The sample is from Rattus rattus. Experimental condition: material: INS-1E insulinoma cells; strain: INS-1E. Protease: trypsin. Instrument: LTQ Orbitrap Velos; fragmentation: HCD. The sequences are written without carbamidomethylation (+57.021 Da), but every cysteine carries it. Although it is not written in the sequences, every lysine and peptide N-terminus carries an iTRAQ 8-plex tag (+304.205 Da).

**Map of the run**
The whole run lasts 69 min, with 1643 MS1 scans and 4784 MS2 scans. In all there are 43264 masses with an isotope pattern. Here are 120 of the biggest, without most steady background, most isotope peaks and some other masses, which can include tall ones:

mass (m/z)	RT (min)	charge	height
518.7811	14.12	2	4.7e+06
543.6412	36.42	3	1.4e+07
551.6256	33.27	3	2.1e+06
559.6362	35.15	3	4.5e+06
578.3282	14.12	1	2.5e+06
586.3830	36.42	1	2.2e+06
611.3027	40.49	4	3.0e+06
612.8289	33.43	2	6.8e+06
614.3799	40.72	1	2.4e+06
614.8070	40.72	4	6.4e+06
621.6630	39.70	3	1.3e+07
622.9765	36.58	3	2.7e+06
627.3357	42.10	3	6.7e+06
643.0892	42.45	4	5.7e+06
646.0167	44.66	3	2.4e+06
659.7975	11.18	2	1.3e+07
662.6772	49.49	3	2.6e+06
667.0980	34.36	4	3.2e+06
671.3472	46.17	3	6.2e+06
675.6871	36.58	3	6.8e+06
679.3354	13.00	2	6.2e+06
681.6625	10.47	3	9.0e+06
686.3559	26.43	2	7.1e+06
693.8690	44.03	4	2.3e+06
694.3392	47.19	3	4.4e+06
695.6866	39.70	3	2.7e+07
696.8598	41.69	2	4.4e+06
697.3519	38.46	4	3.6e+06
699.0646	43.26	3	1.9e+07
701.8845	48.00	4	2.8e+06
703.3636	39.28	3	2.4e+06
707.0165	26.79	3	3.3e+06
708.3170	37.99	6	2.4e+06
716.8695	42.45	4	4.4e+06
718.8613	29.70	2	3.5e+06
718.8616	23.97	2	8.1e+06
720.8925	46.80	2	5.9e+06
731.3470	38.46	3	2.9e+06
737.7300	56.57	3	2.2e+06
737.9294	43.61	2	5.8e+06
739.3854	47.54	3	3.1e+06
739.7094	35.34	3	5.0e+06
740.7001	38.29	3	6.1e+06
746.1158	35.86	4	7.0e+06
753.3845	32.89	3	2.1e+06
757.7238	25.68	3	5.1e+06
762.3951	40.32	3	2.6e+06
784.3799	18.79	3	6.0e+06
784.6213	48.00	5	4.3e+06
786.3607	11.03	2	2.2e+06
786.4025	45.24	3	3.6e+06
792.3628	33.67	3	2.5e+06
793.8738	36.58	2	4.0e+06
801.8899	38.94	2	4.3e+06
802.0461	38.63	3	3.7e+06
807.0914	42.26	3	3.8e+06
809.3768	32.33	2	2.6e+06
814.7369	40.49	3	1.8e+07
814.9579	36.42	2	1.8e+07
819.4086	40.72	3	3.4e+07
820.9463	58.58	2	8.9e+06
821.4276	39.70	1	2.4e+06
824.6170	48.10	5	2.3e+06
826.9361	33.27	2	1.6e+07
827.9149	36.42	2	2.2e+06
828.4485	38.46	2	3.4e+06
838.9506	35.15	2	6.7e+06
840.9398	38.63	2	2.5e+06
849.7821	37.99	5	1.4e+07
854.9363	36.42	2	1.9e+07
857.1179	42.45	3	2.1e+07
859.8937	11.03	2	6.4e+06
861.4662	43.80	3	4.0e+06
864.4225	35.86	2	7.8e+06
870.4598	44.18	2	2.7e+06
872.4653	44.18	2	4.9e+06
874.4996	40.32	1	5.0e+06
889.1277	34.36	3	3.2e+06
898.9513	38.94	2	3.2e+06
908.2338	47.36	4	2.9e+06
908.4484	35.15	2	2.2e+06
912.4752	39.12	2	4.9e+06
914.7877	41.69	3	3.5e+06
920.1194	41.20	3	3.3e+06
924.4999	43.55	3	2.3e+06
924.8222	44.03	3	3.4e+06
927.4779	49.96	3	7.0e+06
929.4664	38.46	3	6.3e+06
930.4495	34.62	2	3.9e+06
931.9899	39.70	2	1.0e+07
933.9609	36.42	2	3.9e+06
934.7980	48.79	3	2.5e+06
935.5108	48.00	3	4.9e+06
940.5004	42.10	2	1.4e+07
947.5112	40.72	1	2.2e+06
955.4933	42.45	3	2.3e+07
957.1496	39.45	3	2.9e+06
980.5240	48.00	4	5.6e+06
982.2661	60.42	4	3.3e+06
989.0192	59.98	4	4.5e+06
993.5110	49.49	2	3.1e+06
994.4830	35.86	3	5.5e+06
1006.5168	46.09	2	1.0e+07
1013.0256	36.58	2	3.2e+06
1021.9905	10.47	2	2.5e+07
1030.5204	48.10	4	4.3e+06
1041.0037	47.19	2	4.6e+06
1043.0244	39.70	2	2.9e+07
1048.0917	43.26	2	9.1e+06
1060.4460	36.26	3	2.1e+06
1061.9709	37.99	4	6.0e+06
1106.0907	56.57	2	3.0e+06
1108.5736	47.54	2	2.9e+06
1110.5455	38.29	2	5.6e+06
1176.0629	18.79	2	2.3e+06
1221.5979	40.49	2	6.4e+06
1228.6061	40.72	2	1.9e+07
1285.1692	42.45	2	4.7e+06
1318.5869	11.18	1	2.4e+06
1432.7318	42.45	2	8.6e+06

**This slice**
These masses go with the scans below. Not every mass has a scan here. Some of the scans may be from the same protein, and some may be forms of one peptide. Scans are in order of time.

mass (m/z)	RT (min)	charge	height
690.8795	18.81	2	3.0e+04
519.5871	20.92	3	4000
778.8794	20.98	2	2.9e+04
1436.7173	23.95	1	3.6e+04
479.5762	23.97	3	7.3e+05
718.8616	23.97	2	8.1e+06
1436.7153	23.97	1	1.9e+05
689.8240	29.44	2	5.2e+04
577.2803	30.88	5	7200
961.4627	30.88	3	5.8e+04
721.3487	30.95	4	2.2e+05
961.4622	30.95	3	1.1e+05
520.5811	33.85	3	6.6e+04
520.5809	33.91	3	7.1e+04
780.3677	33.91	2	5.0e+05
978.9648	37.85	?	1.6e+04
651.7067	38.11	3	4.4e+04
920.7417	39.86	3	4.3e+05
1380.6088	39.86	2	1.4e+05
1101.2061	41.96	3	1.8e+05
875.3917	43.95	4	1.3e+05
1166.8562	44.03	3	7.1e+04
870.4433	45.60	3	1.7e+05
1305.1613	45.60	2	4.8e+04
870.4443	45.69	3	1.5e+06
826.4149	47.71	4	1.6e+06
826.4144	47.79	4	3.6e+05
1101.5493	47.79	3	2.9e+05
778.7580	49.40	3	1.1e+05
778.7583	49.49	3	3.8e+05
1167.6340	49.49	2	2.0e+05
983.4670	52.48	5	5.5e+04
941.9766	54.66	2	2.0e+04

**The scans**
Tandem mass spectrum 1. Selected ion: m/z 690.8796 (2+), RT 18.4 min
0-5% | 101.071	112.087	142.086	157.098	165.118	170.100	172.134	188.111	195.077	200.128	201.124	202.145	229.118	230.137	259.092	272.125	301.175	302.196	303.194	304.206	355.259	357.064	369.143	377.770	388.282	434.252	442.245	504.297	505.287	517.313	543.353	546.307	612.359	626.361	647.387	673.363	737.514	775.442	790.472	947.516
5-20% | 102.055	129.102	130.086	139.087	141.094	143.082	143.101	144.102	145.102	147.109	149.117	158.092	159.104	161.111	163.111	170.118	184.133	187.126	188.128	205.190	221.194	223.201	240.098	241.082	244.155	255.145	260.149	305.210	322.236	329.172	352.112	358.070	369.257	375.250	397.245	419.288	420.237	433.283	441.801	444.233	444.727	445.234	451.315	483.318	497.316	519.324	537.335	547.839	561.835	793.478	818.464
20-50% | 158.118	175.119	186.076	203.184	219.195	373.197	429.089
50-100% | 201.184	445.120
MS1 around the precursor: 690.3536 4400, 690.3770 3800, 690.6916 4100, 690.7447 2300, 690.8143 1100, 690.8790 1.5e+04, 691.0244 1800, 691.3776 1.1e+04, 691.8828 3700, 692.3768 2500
Annotated peaks: -
First choice: unidentified

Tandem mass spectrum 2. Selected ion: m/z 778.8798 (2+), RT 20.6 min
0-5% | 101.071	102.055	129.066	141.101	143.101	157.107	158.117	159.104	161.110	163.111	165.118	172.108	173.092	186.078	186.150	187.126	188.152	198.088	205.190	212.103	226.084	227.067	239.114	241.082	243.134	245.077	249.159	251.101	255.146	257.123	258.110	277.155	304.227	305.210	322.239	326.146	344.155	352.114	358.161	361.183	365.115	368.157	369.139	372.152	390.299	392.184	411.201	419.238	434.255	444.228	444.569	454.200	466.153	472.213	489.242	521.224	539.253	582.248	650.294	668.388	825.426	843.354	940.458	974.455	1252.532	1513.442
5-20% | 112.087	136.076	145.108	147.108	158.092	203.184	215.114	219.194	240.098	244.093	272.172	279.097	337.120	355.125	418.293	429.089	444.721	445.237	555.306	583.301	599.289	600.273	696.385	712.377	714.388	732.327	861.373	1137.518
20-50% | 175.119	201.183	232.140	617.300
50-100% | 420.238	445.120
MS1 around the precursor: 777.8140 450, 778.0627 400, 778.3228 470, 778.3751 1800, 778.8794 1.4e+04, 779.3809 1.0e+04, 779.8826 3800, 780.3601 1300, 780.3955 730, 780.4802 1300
Annotated peaks: 175.119 y1 | 232.140 y2 | 361.183 y3 | 489.242 y4 | 617.300 y5 | 732.327 y6 | 861.373 y7 | 974.455 y8 | 1137.518 y9 | 420.238 b1 | 583.301 b2 | 696.385 b3 | 825.426 b4 | 940.458 b5 | 157.107 y1-H2O | 158.092 y1-NH3 | 215.114 y2-NH3 | 344.155 y3-NH3 | 472.213 y4-NH3 | 599.289 y5-H2O | 600.273 y5-NH3 | 843.354 y7-H2O | 555.306 a2 | 668.388 a3 | 358.161 internal LED | 372.152 internal DQQ | 521.224 internal YLED | 101.071 imm Q | 102.055 imm E | 112.087 imm R-NH3 | 136.076 imm Y | 305.210 whole tag
First choice: DYLEDQQEGR (very high)
Source protein: Squalene synthase (Fdft1, A0A8I6GF68, Rattus norvegicus)

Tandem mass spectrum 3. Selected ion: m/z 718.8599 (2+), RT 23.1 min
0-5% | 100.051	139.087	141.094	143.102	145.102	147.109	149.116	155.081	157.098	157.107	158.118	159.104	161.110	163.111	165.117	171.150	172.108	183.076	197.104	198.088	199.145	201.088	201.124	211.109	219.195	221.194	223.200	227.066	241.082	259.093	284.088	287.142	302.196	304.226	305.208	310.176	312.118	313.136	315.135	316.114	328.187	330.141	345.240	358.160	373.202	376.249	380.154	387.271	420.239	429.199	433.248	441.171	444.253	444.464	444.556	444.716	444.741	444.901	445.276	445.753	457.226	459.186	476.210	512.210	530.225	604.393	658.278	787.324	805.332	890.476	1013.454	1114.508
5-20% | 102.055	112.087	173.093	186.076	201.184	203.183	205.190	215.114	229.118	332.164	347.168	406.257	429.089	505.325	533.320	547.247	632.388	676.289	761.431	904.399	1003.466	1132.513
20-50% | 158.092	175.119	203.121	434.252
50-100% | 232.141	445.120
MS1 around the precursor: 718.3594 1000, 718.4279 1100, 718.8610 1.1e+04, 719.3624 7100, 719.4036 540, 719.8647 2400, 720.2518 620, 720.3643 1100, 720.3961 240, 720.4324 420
Annotated peaks: 175.119 y1 | 232.141 y2 | 347.168 y3 | 476.210 y4 | 547.247 y5 | 676.289 y6 | 805.332 y7 | 904.399 y8 | 1003.466 y9 | 434.252 b1 | 533.320 b2 | 632.388 b3 | 761.431 b4 | 890.476 b5 | 157.107 y1-H2O | 158.092 y1-NH3 | 215.114 y2-NH3 | 330.141 y3-NH3 | 459.186 y4-NH3 | 530.225 y5-NH3 | 658.278 y6-H2O | 787.324 y7-H2O | 406.257 a1 | 505.325 a2 | 604.393 a3 | 171.150 internal VV-CO | 173.093 internal EA-CO | 183.076 internal EA-H2O | 199.145 internal VV | 201.088 internal EA | 201.124 internal VE-CO | 211.109 internal VE-H2O | 229.118 internal VE | 241.082 internal EE-H2O | 259.093 internal EE | 310.176 internal VVE-H2O | 316.114 internal AEN(deam) | 328.187 internal VVE | 358.160 internal VEE | 429.199 internal VEEA | 457.226 internal VVEE | 102.055 imm E | 112.087 imm R-NH3 | 305.208 whole tag
First choice: EVVEEAEN(deam)GR (very high)
Source protein: Prothymosin alpha (Ptma, P06302, Rattus norvegicus)

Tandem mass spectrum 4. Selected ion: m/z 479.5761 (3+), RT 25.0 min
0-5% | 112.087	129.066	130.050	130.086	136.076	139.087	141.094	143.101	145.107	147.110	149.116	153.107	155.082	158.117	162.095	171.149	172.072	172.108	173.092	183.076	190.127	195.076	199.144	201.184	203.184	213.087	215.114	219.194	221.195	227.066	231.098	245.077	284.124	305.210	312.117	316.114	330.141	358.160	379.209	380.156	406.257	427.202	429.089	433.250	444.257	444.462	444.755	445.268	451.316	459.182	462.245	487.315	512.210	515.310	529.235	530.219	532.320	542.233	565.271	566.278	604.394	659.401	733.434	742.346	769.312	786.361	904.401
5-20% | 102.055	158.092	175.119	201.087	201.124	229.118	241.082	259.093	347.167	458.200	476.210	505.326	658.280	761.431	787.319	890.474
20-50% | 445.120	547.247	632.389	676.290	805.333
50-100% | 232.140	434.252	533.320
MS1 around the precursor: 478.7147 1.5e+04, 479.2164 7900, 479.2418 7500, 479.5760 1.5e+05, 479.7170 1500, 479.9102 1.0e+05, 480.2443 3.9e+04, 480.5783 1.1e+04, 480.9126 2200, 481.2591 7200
Same neutral mass as scan 3, in a different charge state, but 2 min later. The peaks in common include that scan's y1, y2, y3, y4, y5, y6, y7 and y8.
Annotated peaks: 175.119 y1 | 232.140 y2 | 347.167 y3 | 476.210 y4 | 547.247 y5 | 676.290 y6 | 805.333 y7 | 904.401 y8 | 434.252 b1 | 533.320 b2 | 632.389 b3 | 761.431 b4 | 890.474 b5 | 158.092 y1-NH3 | 215.114 y2-NH3 | 330.141 y3-NH3 | 458.200 y4-H2O | 459.182 y4-NH3 | 529.235 y5-H2O | 530.219 y5-NH3 | 658.280 y6-H2O | 787.319 y7-H2O | 515.310 b2-H2O | 406.257 a1 | 505.326 a2 | 604.394 a3 | 733.434 a4 | 171.149 internal VV-CO | 173.092 internal EA-CO | 183.076 internal EA-H2O | 199.144 internal VV | 201.087 internal EA | 201.124 internal VE-CO | 227.066 internal EN(deam)-H2O | 229.118 internal VE | 231.098 internal EE-CO | 241.082 internal EE-H2O | 245.077 internal EN(deam) | 259.093 internal EE | 316.114 internal AEN(deam) | 358.160 internal VEE | 102.055 imm E | 112.087 imm R-NH3 | 305.210 whole tag
First choice: EVVEEAEN(deam)GR (very high)
Source protein: Prothymosin alpha (Ptma, P06302, Rattus norvegicus)

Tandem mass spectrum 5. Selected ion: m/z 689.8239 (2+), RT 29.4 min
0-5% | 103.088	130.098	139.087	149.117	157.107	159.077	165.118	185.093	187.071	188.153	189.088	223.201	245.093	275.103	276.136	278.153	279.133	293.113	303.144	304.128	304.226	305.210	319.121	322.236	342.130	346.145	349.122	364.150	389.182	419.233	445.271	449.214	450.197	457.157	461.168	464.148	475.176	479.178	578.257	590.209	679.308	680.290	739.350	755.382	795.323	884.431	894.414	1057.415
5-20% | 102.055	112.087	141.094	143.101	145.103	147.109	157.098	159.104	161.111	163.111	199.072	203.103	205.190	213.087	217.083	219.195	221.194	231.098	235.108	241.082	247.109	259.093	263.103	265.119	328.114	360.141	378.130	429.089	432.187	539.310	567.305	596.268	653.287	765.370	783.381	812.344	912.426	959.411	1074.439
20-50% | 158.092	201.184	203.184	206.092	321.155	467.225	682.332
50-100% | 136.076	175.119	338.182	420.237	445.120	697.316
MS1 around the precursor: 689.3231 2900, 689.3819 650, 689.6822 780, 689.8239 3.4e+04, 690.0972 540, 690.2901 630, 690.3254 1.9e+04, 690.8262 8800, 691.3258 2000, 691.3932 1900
Annotated peaks: 175.119 y1 | 338.182 y2 | 467.225 y3 | 596.268 y4 | 697.316 y5 | 812.344 y6 | 959.411 y7 | 420.237 b1 | 567.305 b2 | 682.332 b3 | 783.381 b4 | 912.426 b5 | 157.107 y1-H2O | 158.092 y1-NH3 | 321.155 y2-NH3 | 449.214 y3-H2O | 450.197 y3-NH3 | 578.257 y4-H2O | 679.308 y5-H2O | 680.290 y5-NH3 | 795.323 y6-NH3 | 765.370 b4-H2O | 894.414 b5-H2O | 539.310 a2 | 755.382 a4 | 884.431 a5 | 189.088 internal DT-CO | 199.072 internal DT-H2O | 203.103 internal TE-CO | 213.087 internal TE-H2O | 217.083 internal DT | 231.098 internal TE | 235.108 internal FD-CO | 241.082 internal EE-H2O | 259.093 internal EE | 263.103 internal FD | 265.119 internal EY-CO | 275.103 internal EY-H2O | 293.113 internal EY | 342.130 internal TEE-H2O | 346.145 internal FDT-H2O | 360.141 internal TEE | 364.150 internal FDT | 102.055 imm E | 112.087 imm R-NH3 | 136.076 imm Y | 305.210 whole tag
First choice: DFDTEEYR (very high)
Source protein: Poly [ADP-ribose] polymerase (Parp14, F1LZ05, Rattus norvegicus)

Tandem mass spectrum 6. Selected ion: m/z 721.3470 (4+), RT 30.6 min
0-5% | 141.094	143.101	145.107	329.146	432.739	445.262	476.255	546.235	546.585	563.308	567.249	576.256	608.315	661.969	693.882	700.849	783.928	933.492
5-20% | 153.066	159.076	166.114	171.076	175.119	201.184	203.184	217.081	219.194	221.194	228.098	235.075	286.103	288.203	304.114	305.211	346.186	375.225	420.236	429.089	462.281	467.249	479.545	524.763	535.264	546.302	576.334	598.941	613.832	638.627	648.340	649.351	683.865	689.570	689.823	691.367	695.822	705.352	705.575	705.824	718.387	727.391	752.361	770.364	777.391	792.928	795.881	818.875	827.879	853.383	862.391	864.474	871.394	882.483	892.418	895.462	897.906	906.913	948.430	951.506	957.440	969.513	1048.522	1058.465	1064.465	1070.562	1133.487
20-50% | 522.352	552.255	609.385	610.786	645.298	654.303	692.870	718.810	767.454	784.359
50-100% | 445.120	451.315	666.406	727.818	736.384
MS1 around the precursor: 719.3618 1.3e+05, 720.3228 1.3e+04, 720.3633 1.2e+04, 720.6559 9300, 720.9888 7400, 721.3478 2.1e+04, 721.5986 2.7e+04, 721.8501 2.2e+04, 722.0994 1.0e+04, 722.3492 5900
Annotated peaks: 451.315 y1 | 522.352 y2 | 609.385 y3 | 666.406 y4 | 767.454 y5 | 882.483 y6 | 969.513 y7 | 1070.562 y8 | 576.334 b2 | 691.367 b3 | 346.186 b3^2 | 933.492 b5 | 467.249 b5^2 | 1048.522 b6 | 524.763 b6^2 | 610.786 b8^2 | 654.303 b9^2 | 727.818 b10^2 | 784.359 b11^2 | 827.879 b12^2 | 871.394 b13^2 | 906.913 b14^2 | 957.440 b15^2 | 1058.465 b17^2 | 375.225 y5-H2O^2 | 864.474 y6-H2O | 432.739 y6-H2O^2 | 951.506 y7-H2O | 476.255 y7-H2O^2 | 645.298 b9-H2O^2 | 718.810 b10-H2O^2 | 818.875 b12-H2O^2 | 862.391 b13-H2O^2 | 897.906 b14-H2O^2 | 948.430 b15-H2O^2 | 705.352 parent-CH4SO^4 | 159.076 internal SA | 217.081 internal DT | 235.075 internal SM(ox) | 286.103 internal TSD-H2O | 304.114 internal TSD | 305.211 whole tag
First choice: RDDIEDGDSM(ox)ISSATSDTGSAK (very high)
Source protein: Protein polybromo-1 (rCG_42310, A6KG07, Rattus norvegicus)

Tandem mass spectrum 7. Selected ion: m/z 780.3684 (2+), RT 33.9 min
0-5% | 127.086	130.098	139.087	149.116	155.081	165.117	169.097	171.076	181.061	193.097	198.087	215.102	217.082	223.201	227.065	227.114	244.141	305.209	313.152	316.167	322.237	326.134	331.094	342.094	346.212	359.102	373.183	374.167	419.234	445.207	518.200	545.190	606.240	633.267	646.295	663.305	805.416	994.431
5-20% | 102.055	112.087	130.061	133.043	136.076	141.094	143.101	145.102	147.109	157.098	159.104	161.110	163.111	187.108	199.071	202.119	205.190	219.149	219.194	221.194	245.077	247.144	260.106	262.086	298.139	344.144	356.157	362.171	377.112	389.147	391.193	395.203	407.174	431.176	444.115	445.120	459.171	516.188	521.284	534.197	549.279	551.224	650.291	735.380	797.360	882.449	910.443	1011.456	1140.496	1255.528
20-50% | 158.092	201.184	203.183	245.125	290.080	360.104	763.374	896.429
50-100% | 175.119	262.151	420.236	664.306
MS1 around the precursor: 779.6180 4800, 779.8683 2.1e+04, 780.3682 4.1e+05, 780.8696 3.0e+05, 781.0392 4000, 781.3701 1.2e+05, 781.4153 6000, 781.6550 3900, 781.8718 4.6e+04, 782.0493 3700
Annotated peaks: 175.119 y1 | 262.151 y2 | 391.193 y3 | 551.224 y4 | 650.291 y5 | 797.360 y6 | 896.429 y7 | 1011.456 y8 | 1140.496 y9 | 420.236 b1 | 549.279 b2 | 664.306 b3 | 763.374 b4 | 910.443 b5 | 158.092 y1-NH3 | 244.141 y2-H2O | 245.125 y2-NH3 | 373.183 y3-H2O | 374.167 y3-NH3 | 534.197 y4-NH3 | 633.267 y5-NH3 | 994.431 y8-NH3 | 646.295 b3-H2O | 521.284 a2 | 735.380 a4 | 882.449 a5 | 187.108 internal DV-CO | 199.071 internal ES-H2O | 215.102 internal DV | 217.082 internal ES | 219.149 internal VF-CO | 227.065 internal ED-H2O | 245.077 internal ED | 247.144 internal VF | 260.106 internal VC | 262.086 internal CE-CO | 290.080 internal CE | 326.134 internal EDV-H2O | 344.144 internal EDV | 346.212 internal VFV | 359.102 internal CES-H2O | 362.171 internal DVF | 377.112 internal CES | 389.147 internal VCE | 407.174 internal FVC | 102.055 imm E | 112.087 imm R-NH3 | 133.043 imm C(cam) | 305.209 whole tag
First choice: DEDVFVCESR (very high)
Source protein: Protein polybromo-1 (rCG_42310, A6KG07, Rattus norvegicus)

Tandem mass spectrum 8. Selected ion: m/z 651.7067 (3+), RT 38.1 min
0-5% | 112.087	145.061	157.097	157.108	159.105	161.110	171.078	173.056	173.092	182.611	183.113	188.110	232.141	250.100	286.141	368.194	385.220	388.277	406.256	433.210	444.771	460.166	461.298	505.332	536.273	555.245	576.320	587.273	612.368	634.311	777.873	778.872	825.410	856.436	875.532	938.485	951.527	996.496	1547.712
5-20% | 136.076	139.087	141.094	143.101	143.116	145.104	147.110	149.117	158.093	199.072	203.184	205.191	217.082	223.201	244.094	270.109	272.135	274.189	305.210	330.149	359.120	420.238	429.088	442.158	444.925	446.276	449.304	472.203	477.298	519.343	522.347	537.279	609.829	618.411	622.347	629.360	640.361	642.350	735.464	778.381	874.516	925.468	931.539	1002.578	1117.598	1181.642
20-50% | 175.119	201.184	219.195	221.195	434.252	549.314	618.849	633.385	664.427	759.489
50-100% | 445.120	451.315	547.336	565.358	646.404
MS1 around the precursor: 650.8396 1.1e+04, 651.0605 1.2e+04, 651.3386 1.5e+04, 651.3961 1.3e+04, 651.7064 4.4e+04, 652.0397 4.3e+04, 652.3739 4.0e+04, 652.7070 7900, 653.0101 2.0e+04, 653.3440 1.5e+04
Annotated peaks: 451.315 y1 | 565.358 y2 | 664.427 y3 | 735.464 y4 | 951.527 y6 | 434.252 b1 | 547.336 b2 | 646.404 b3 | 759.489 b4 | 874.516 b5 | 931.539 b6 | 1002.578 b7 | 1117.598 b8 | 406.256 a1 | 519.343 a2 | 618.411 a3 | 244.094 internal N(deam)GA | 286.141 internal LN(deam)G | 359.120 internal N(deam)GAD | 305.210 whole tag | 875.532 b5 isotope
First choice: ELVLN(deam)GADTAVNK (very high)
Source protein: Probable E3 ubiquitin-protein ligase HERC4 (Herc4, Q5PQN1, Rattus norvegicus)

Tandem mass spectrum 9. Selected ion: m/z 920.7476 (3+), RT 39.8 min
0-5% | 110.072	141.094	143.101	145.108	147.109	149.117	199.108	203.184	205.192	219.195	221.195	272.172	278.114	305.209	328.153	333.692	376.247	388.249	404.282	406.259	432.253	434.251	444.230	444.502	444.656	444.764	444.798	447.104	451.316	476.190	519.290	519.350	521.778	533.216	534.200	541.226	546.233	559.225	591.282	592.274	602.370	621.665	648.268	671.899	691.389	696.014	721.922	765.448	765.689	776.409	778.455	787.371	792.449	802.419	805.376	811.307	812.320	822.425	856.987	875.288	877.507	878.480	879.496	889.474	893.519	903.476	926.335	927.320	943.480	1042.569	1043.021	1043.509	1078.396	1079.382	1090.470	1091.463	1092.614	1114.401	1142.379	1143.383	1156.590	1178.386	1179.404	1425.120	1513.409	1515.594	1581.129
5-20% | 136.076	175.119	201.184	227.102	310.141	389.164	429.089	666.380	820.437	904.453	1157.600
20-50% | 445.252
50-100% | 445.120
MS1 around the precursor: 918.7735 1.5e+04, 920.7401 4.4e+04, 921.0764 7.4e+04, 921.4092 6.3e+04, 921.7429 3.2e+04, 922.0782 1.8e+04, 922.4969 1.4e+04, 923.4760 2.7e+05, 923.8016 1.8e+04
Annotated peaks: 175.119 y1 | 875.288 y6 | 1178.386 y9 | 406.259 b1 | 519.350 b2 | 666.380 b3 | 765.448 b4 | 879.496 b5 | 1042.569 b6 | 1156.590 b7 | 533.216 y4-CH4SO | 811.307 y6-CH4SO | 926.335 y7-CH4SO | 1114.401 y9-CH4SO | 1092.614 b7-CH4SO | 136.076 imm Y | 305.209 whole tag | 1157.600 b7 isotope | 1179.404 y9 isotope
First choice: TIM(ox)VNYNPETVSTDYDM(ox)CDR (high)
Source protein: Multifunctional protein CAD (Cad, A0A8I5ZMM2, Rattus norvegicus)

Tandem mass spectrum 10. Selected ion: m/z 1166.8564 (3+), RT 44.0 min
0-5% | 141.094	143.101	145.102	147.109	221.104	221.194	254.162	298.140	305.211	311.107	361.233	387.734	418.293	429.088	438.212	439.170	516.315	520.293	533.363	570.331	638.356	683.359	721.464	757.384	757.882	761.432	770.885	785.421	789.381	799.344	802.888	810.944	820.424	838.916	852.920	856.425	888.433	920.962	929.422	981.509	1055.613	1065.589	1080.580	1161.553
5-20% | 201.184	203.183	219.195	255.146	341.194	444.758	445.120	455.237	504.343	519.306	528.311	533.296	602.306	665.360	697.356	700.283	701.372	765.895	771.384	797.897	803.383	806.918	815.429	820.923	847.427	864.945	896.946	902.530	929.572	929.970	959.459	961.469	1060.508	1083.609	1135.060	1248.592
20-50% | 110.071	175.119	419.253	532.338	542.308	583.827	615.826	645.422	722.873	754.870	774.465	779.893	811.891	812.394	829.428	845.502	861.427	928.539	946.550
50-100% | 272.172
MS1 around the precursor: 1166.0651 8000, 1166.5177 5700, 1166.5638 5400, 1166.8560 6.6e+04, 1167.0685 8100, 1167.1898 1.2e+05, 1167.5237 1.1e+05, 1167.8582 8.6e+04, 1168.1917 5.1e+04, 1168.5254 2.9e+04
Annotated peaks: 175.119 y1 | 272.172 y2 | 439.170 y3 | 700.283 y5 | 799.344 y6 | 419.253 b1 | 532.338 b2 | 645.422 b3 | 774.465 b4 | 845.502 b5 | 946.550 b6 | 1083.609 b7 | 542.308 b7^2 | 615.826 b8^2 | 697.356 b9^2 | 754.870 b10^2 | 811.891 b11^2 | 861.427 b12^2 | 896.946 b13^2 | 961.469 b14^2 | 254.162 y2-H2O | 255.146 y2-NH3 | 341.194 y3-H3PO4 | 455.237 y4-H3PO4 | 602.306 y5-H3PO4 | 701.372 y6-H3PO4 | 959.459 y8-H3PO4 | 1060.508 y9-H3PO4 | 1161.553 y10-H3PO4 | 1248.592 y11-H3PO4 | 928.539 b6-H2O | 1065.589 b7-H2O | 802.888 b11-H2O^2 | 803.383 b11-NH3^2 | 852.920 b12-NH3^2 | 888.433 b13-NH3^2 | 504.343 a2 | 1055.613 a7 | 311.107 internal M(ox)Y | 110.071 imm H | 305.211 whole tag | 812.394 b11^2 isotope
First choice: NIIEATHM(ox)YDNVAEACSTTEEVFNS(ph)PR (very high)
Source protein: Rho GTPase-activating protein 35 (Arhgap35, P81128, Rattus norvegicus)

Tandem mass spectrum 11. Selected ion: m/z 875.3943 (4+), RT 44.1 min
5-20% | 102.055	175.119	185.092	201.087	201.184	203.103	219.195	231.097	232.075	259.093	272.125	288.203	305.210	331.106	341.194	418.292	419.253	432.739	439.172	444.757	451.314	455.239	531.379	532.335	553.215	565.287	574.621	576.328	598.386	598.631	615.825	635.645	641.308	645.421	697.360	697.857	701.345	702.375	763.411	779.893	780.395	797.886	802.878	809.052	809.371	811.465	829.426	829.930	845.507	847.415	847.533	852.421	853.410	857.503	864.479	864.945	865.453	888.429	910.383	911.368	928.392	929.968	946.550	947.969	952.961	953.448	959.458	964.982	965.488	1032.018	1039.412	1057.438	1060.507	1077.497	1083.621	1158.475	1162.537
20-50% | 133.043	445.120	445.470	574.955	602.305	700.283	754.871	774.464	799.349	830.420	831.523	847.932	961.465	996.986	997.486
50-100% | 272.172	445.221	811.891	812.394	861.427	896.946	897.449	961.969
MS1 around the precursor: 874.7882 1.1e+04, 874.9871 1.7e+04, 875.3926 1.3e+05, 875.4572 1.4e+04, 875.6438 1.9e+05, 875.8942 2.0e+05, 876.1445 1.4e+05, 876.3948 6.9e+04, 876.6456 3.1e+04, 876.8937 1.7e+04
Same neutral mass as scan 10, at another charge and at about the same time. The peaks in common include scan 10's b12^2, b13^2, b14^2, y1, y2, y3, y5 and y6.
Annotated peaks: 175.119 y1 | 272.172 y2 | 439.172 y3 | 553.215 y4 | 700.283 y5 | 799.349 y6 | 928.392 y7 | 1057.438 y8 | 1158.475 y9 | 419.253 b1 | 532.335 b2 | 645.421 b3 | 774.464 b4 | 845.507 b5 | 946.550 b6 | 1083.621 b7 | 615.825 b8^2 | 697.360 b9^2 | 754.871 b10^2 | 811.891 b11^2 | 861.427 b12^2 | 896.946 b13^2 | 961.465 b14^2 | 996.986 b15^2 | 341.194 y3-H3PO4 | 455.239 y4-H3PO4 | 602.305 y5-H3PO4 | 830.420 y7-H3PO4 | 910.383 y7-H2O | 911.368 y7-NH3 | 959.458 y8-H3PO4 | 1039.412 y8-H2O | 1060.507 y9-H3PO4 | 802.878 b11-H2O^2 | 852.421 b12-H2O^2 | 888.429 b13-NH3^2 | 952.961 b14-NH3^2 | 1162.537 b18-NH3^2 | 185.092 internal TT-H2O | 201.087 internal EA | 203.103 internal TT | 231.097 internal TE | 232.075 internal AC | 259.093 internal EE | 272.125 internal AEA | 102.055 imm E | 133.043 imm C(cam) | 305.210 whole tag | 697.857 b9^2 isotope | 812.394 b11^2 isotope | 897.449 b13^2 isotope | 953.448 b14-NH3^2 isotope | 961.969 b14^2 isotope | 997.486 b15^2 isotope
First choice: NIIEATHM(ox)YDNVAEACSTTEEVFNS(ph)PR (high)
Source protein: Rho GTPase-activating protein 35 (Arhgap35, P81128, Rattus norvegicus)

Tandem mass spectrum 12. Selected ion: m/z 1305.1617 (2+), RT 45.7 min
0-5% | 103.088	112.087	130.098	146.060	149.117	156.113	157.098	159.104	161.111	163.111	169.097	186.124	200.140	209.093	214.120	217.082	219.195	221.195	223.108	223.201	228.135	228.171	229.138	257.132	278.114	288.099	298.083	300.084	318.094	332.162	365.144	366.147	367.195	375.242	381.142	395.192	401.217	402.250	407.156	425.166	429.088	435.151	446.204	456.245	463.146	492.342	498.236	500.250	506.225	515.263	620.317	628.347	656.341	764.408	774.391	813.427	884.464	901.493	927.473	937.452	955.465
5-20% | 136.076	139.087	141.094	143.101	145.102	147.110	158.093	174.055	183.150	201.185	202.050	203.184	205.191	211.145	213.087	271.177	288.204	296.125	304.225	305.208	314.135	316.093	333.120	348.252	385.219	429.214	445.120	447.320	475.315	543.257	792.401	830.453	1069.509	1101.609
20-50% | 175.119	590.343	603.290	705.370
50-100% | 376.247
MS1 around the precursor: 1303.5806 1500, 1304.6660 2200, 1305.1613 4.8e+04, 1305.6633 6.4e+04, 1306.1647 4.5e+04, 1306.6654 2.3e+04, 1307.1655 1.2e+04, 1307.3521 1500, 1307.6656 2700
Annotated peaks: 175.119 y1 | 288.204 y2 | 402.250 y3 | 620.317 y4 | 830.453 y6 | 901.493 y7 | 1101.609 y9 | 376.247 b1 | 475.315 b2 | 590.343 b3 | 705.370 b4 | 792.401 b5 | 955.465 b6 | 1069.509 b7 | 158.093 y1-NH3 | 271.177 y2-NH3 | 385.219 y3-NH3 | 603.290 y4-NH3 | 813.427 y6-NH3 | 884.464 y7-NH3 | 774.391 b5-H2O | 937.452 b6-H2O | 348.252 a1 | 447.320 a2 | 764.408 a5 | 927.473 a6 | 169.097 internal AP | 183.150 internal PI-CO | 186.124 internal NV-CO | 200.140 internal VQ-CO | 211.145 internal PI | 213.087 internal PD | 214.120 internal NV | 217.082 internal DT | 228.135 internal VQ | 278.114 internal YN | 296.125 internal PDT-H2O | 300.084 internal DDS-H2O | 314.135 internal PDT | 318.094 internal DDS | 332.162 internal IW(diox) | 333.120 internal W(diox)N | 365.144 internal SYN | 429.214 internal PIW(diox) | 446.204 internal IW(diox)N | 500.250 internal APIW(diox) | 543.257 internal PIW(diox)N | 656.341 internal PIW(diox)NL | 112.087 imm R-NH3 | 136.076 imm Y | 305.208 whole tag
First choice: AVDDSYNVQPDTVAPIW(diox)NLR (high)
Source protein: Sulfite oxidase, mitochondrial (Suox, Q07116, Rattus norvegicus)

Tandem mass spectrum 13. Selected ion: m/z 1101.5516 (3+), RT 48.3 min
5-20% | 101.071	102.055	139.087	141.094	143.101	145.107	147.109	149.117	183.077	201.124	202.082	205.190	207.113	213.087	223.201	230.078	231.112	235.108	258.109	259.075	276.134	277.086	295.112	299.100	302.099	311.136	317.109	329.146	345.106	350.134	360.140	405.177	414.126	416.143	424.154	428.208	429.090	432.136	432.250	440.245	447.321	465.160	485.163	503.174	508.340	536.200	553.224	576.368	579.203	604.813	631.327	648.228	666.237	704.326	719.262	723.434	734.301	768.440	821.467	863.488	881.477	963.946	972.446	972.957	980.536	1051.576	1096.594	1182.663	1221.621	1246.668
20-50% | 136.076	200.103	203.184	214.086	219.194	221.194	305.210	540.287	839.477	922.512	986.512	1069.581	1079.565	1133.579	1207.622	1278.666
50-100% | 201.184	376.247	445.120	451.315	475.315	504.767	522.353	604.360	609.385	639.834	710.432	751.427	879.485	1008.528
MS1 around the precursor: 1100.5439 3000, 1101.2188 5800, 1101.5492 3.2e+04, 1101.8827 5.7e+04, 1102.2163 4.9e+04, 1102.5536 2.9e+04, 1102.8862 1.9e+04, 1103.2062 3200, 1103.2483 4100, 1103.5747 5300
Annotated peaks: 451.315 y1 | 522.353 y2 | 609.385 y3 | 710.432 y4 | 839.477 y5 | 986.512 y6 | 1133.579 y7 | 1246.668 y8 | 376.247 b1 | 475.315 b2 | 604.360 b3 | 751.427 b4 | 879.485 b5 | 1008.528 b6 | 1079.565 b7 | 1207.622 b8 | 1278.666 b9 | 821.467 y5-H2O | 922.512 y6-CH4SO | 1069.581 y7-CH4SO | 1182.663 y8-CH4SO | 447.321 a2 | 576.368 a3 | 723.434 a4 | 980.536 a6 | 1051.576 a7 | 200.103 internal AQ | 201.124 internal SL | 202.082 internal NS | 207.113 internal AY-CO | 230.078 internal DN | 235.108 internal AY | 258.109 internal QE | 259.075 internal M(ox)E-H2O | 276.134 internal FQ | 277.086 internal M(ox)E | 295.112 internal FM(ox) | 299.100 internal DNS-H2O | 302.099 internal ADD | 311.136 internal QEA-H2O | 317.109 internal DNS | 329.146 internal QEA | 345.106 internal DDN | 350.134 internal YAD | 405.177 internal EFQ | 416.143 internal ADDN | 424.154 internal FM(ox)E | 432.136 internal DDNS | 465.160 internal YADD | 101.071 imm Q | 102.055 imm E | 136.076 imm Y | 305.210 whole tag
First choice: AVEFQEAQAYADDNSLLFM(ox)ETSAK (very high)
Source protein: small monomeric GTPase (Rab5c, F7ERX6, Rattus norvegicus)

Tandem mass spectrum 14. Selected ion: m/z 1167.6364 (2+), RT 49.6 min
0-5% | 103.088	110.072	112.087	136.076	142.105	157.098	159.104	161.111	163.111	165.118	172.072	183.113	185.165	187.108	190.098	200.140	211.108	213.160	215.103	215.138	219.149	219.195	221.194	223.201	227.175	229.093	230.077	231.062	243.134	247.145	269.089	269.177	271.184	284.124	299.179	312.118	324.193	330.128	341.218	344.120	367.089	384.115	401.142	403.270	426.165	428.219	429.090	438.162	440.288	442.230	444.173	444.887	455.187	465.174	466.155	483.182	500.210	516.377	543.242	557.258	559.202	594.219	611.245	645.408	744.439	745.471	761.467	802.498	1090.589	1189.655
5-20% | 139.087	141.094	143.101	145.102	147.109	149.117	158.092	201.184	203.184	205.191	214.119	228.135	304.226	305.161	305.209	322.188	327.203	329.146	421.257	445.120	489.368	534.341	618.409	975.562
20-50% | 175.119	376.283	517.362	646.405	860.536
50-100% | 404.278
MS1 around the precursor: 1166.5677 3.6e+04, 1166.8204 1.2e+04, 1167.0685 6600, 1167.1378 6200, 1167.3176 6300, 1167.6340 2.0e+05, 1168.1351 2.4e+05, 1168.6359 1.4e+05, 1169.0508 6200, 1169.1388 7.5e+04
Annotated peaks: 175.119 y1 | 322.188 y2 | 421.257 y3 | 534.341 y4 | 761.467 y6 | 860.536 y7 | 975.562 y8 | 1090.589 y9 | 1189.655 y10 | 404.278 b1 | 517.362 b2 | 646.405 b3 | 745.471 b4 | 802.498 b5 | 158.092 y1-NH3 | 305.161 y2-NH3 | 744.439 y6-NH3 | 376.283 a1 | 489.368 a2 | 618.409 a3 | 157.098 internal VG | 172.072 internal GN | 185.165 internal IV-CO | 187.108 internal DV-CO | 200.140 internal NI-CO | 213.160 internal IV | 214.119 internal VN | 215.103 internal DV | 215.138 internal IE-CO | 219.149 internal VF-CO | 227.175 internal II | 228.135 internal NI | 229.093 internal NN | 230.077 internal ND | 231.062 internal DD | 243.134 internal IE | 247.145 internal VF | 327.203 internal VNI | 329.146 internal NDV | 330.128 internal DVD | 341.218 internal NII | 344.120 internal NND | 401.142 internal GNND | 440.288 internal VNII | 442.230 internal DVNI | 444.173 internal NDVD | 112.087 imm R-NH3 | 305.209 whole tag
First choice: VIEVGNNDVDDVNIIVFR (very high)
Source protein: Nodal modulator 1 (Nomo1, D3ZSA9, Rattus norvegicus)

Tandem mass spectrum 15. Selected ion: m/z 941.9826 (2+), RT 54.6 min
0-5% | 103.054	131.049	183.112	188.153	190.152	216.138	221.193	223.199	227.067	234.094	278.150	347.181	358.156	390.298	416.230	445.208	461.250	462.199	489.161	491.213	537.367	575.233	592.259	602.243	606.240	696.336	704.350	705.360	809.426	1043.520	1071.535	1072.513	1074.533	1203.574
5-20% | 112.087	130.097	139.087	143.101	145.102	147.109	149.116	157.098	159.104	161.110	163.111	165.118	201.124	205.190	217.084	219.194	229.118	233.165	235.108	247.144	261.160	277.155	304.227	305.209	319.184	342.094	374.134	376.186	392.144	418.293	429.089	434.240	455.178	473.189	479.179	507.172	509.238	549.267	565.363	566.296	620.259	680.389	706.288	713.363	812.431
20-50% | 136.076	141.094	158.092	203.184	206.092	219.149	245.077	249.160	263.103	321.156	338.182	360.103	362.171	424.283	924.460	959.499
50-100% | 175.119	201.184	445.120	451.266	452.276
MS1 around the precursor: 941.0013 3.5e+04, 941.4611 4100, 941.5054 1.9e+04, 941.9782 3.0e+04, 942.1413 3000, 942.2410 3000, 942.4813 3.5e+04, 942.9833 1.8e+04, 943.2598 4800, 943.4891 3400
Annotated peaks: 175.119 y1 | 338.182 y2 | 451.266 y3 | 566.296 y4 | 713.363 y5 | 812.431 y6 | 959.499 y7 | 1074.533 y8 | 1203.574 y9 | 452.276 b1 | 565.363 b2 | 680.389 b3 | 809.426 b4 | 924.460 b5 | 1071.535 b6 | 158.092 y1-NH3 | 321.156 y2-NH3 | 434.240 y3-NH3 | 549.267 y4-NH3 | 696.336 y5-NH3 | 424.283 a1 | 537.367 a2 | 201.124 internal LD-CO | 217.084 internal DE-CO | 219.149 internal FV-CO | 227.067 internal DE-H2O | 229.118 internal LD | 235.108 internal DF-CO | 245.077 internal DE | 247.144 internal FV | 249.160 internal IY-CO | 263.103 internal DF | 277.155 internal IY | 342.094 internal DED-H2O | 358.156 internal LDE | 360.103 internal DED | 362.171 internal DFV | 374.134 internal EDF-H2O | 376.186 internal FDI | 392.144 internal EDF | 473.189 internal LDED | 491.213 internal EDFV | 507.172 internal DEDF | 509.238 internal DFVF | 112.087 imm R-NH3 | 136.076 imm Y | 305.209 whole tag
First choice: FLDEDFVFDIYR (very high)
Source protein: Translation initiation factor eIF2 assembly protein (Cdc123, Q62834, Rattus norvegicus)

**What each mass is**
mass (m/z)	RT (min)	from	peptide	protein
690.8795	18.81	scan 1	no label	-
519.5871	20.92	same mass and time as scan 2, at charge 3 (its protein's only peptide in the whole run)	DYLEDQQEGR	Fdft1 (rests on one peptide)
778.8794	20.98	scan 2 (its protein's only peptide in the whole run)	DYLEDQQEGR	Fdft1 (rests on one peptide)
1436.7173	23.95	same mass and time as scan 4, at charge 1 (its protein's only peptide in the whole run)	EVVEEAEN(deam)GR	Ptma (rests on one peptide)
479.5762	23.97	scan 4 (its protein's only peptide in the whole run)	EVVEEAEN(deam)GR	Ptma (rests on one peptide)
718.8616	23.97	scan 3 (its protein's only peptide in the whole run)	EVVEEAEN(deam)GR	Ptma (rests on one peptide)
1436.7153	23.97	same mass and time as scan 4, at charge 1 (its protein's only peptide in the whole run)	EVVEEAEN(deam)GR	Ptma (rests on one peptide)
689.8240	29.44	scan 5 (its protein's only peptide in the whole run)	DFDTEEYR	Parp14 (rests on one peptide)
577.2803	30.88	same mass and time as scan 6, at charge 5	RDDIEDGDSM(ox)ISSATSDTGSAK	Protein polybromo-1 (A6KG07)
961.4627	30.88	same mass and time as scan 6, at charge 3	RDDIEDGDSM(ox)ISSATSDTGSAK	Protein polybromo-1 (A6KG07)
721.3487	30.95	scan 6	RDDIEDGDSM(ox)ISSATSDTGSAK	Protein polybromo-1 (A6KG07)
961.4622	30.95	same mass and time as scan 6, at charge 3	RDDIEDGDSM(ox)ISSATSDTGSAK	Protein polybromo-1 (A6KG07)
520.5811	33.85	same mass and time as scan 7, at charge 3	DEDVFVCESR	Protein polybromo-1 (A6KG07)
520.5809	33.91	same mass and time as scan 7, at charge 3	DEDVFVCESR	Protein polybromo-1 (A6KG07)
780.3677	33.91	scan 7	DEDVFVCESR	Protein polybromo-1 (A6KG07)
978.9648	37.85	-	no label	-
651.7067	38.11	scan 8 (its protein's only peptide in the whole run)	ELVLN(deam)GADTAVNK	Herc4 (rests on one peptide)
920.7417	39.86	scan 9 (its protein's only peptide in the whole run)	TIM(ox)VNYNPETVSTDYDM(ox)CDR	Cad (rests on one peptide)
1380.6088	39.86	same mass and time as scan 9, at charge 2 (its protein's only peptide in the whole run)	TIM(ox)VNYNPETVSTDYDM(ox)CDR	Cad (rests on one peptide)
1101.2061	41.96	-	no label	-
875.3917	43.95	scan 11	NIIEATHM(ox)YDNVAEACSTTEEVFNS(ph)PR	Arhgap35
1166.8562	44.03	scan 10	NIIEATHM(ox)YDNVAEACSTTEEVFNS(ph)PR	Arhgap35
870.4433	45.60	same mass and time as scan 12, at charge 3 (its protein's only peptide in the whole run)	AVDDSYNVQPDTVAPIW(diox)NLR	Suox (rests on one peptide)
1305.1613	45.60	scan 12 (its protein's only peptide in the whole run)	AVDDSYNVQPDTVAPIW(diox)NLR	Suox (rests on one peptide)
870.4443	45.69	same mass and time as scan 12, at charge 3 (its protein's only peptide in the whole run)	AVDDSYNVQPDTVAPIW(diox)NLR	Suox (rests on one peptide)
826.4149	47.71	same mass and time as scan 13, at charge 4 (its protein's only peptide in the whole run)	AVEFQEAQAYADDNSLLFM(ox)ETSAK	Rab5c (rests on one peptide)
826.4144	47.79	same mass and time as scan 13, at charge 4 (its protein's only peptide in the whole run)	AVEFQEAQAYADDNSLLFM(ox)ETSAK	Rab5c (rests on one peptide)
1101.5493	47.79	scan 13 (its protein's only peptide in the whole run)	AVEFQEAQAYADDNSLLFM(ox)ETSAK	Rab5c (rests on one peptide)
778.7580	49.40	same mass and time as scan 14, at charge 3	VIEVGNNDVDDVNIIVFR	Nomo1
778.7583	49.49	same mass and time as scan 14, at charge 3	VIEVGNNDVDDVNIIVFR	Nomo1
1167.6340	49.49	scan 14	VIEVGNNDVDDVNIIVFR	Nomo1
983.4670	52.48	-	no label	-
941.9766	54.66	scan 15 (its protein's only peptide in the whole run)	FLDEDFVFDIYR	Cdc123 (rests on one peptide)

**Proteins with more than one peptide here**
- Scans 6 and 7: 2 peptides of Protein polybromo-1 (rCG_42310, A6KG07, Rattus norvegicus). These scans cover residues 425-446 and 988-997 of its 1894 residues.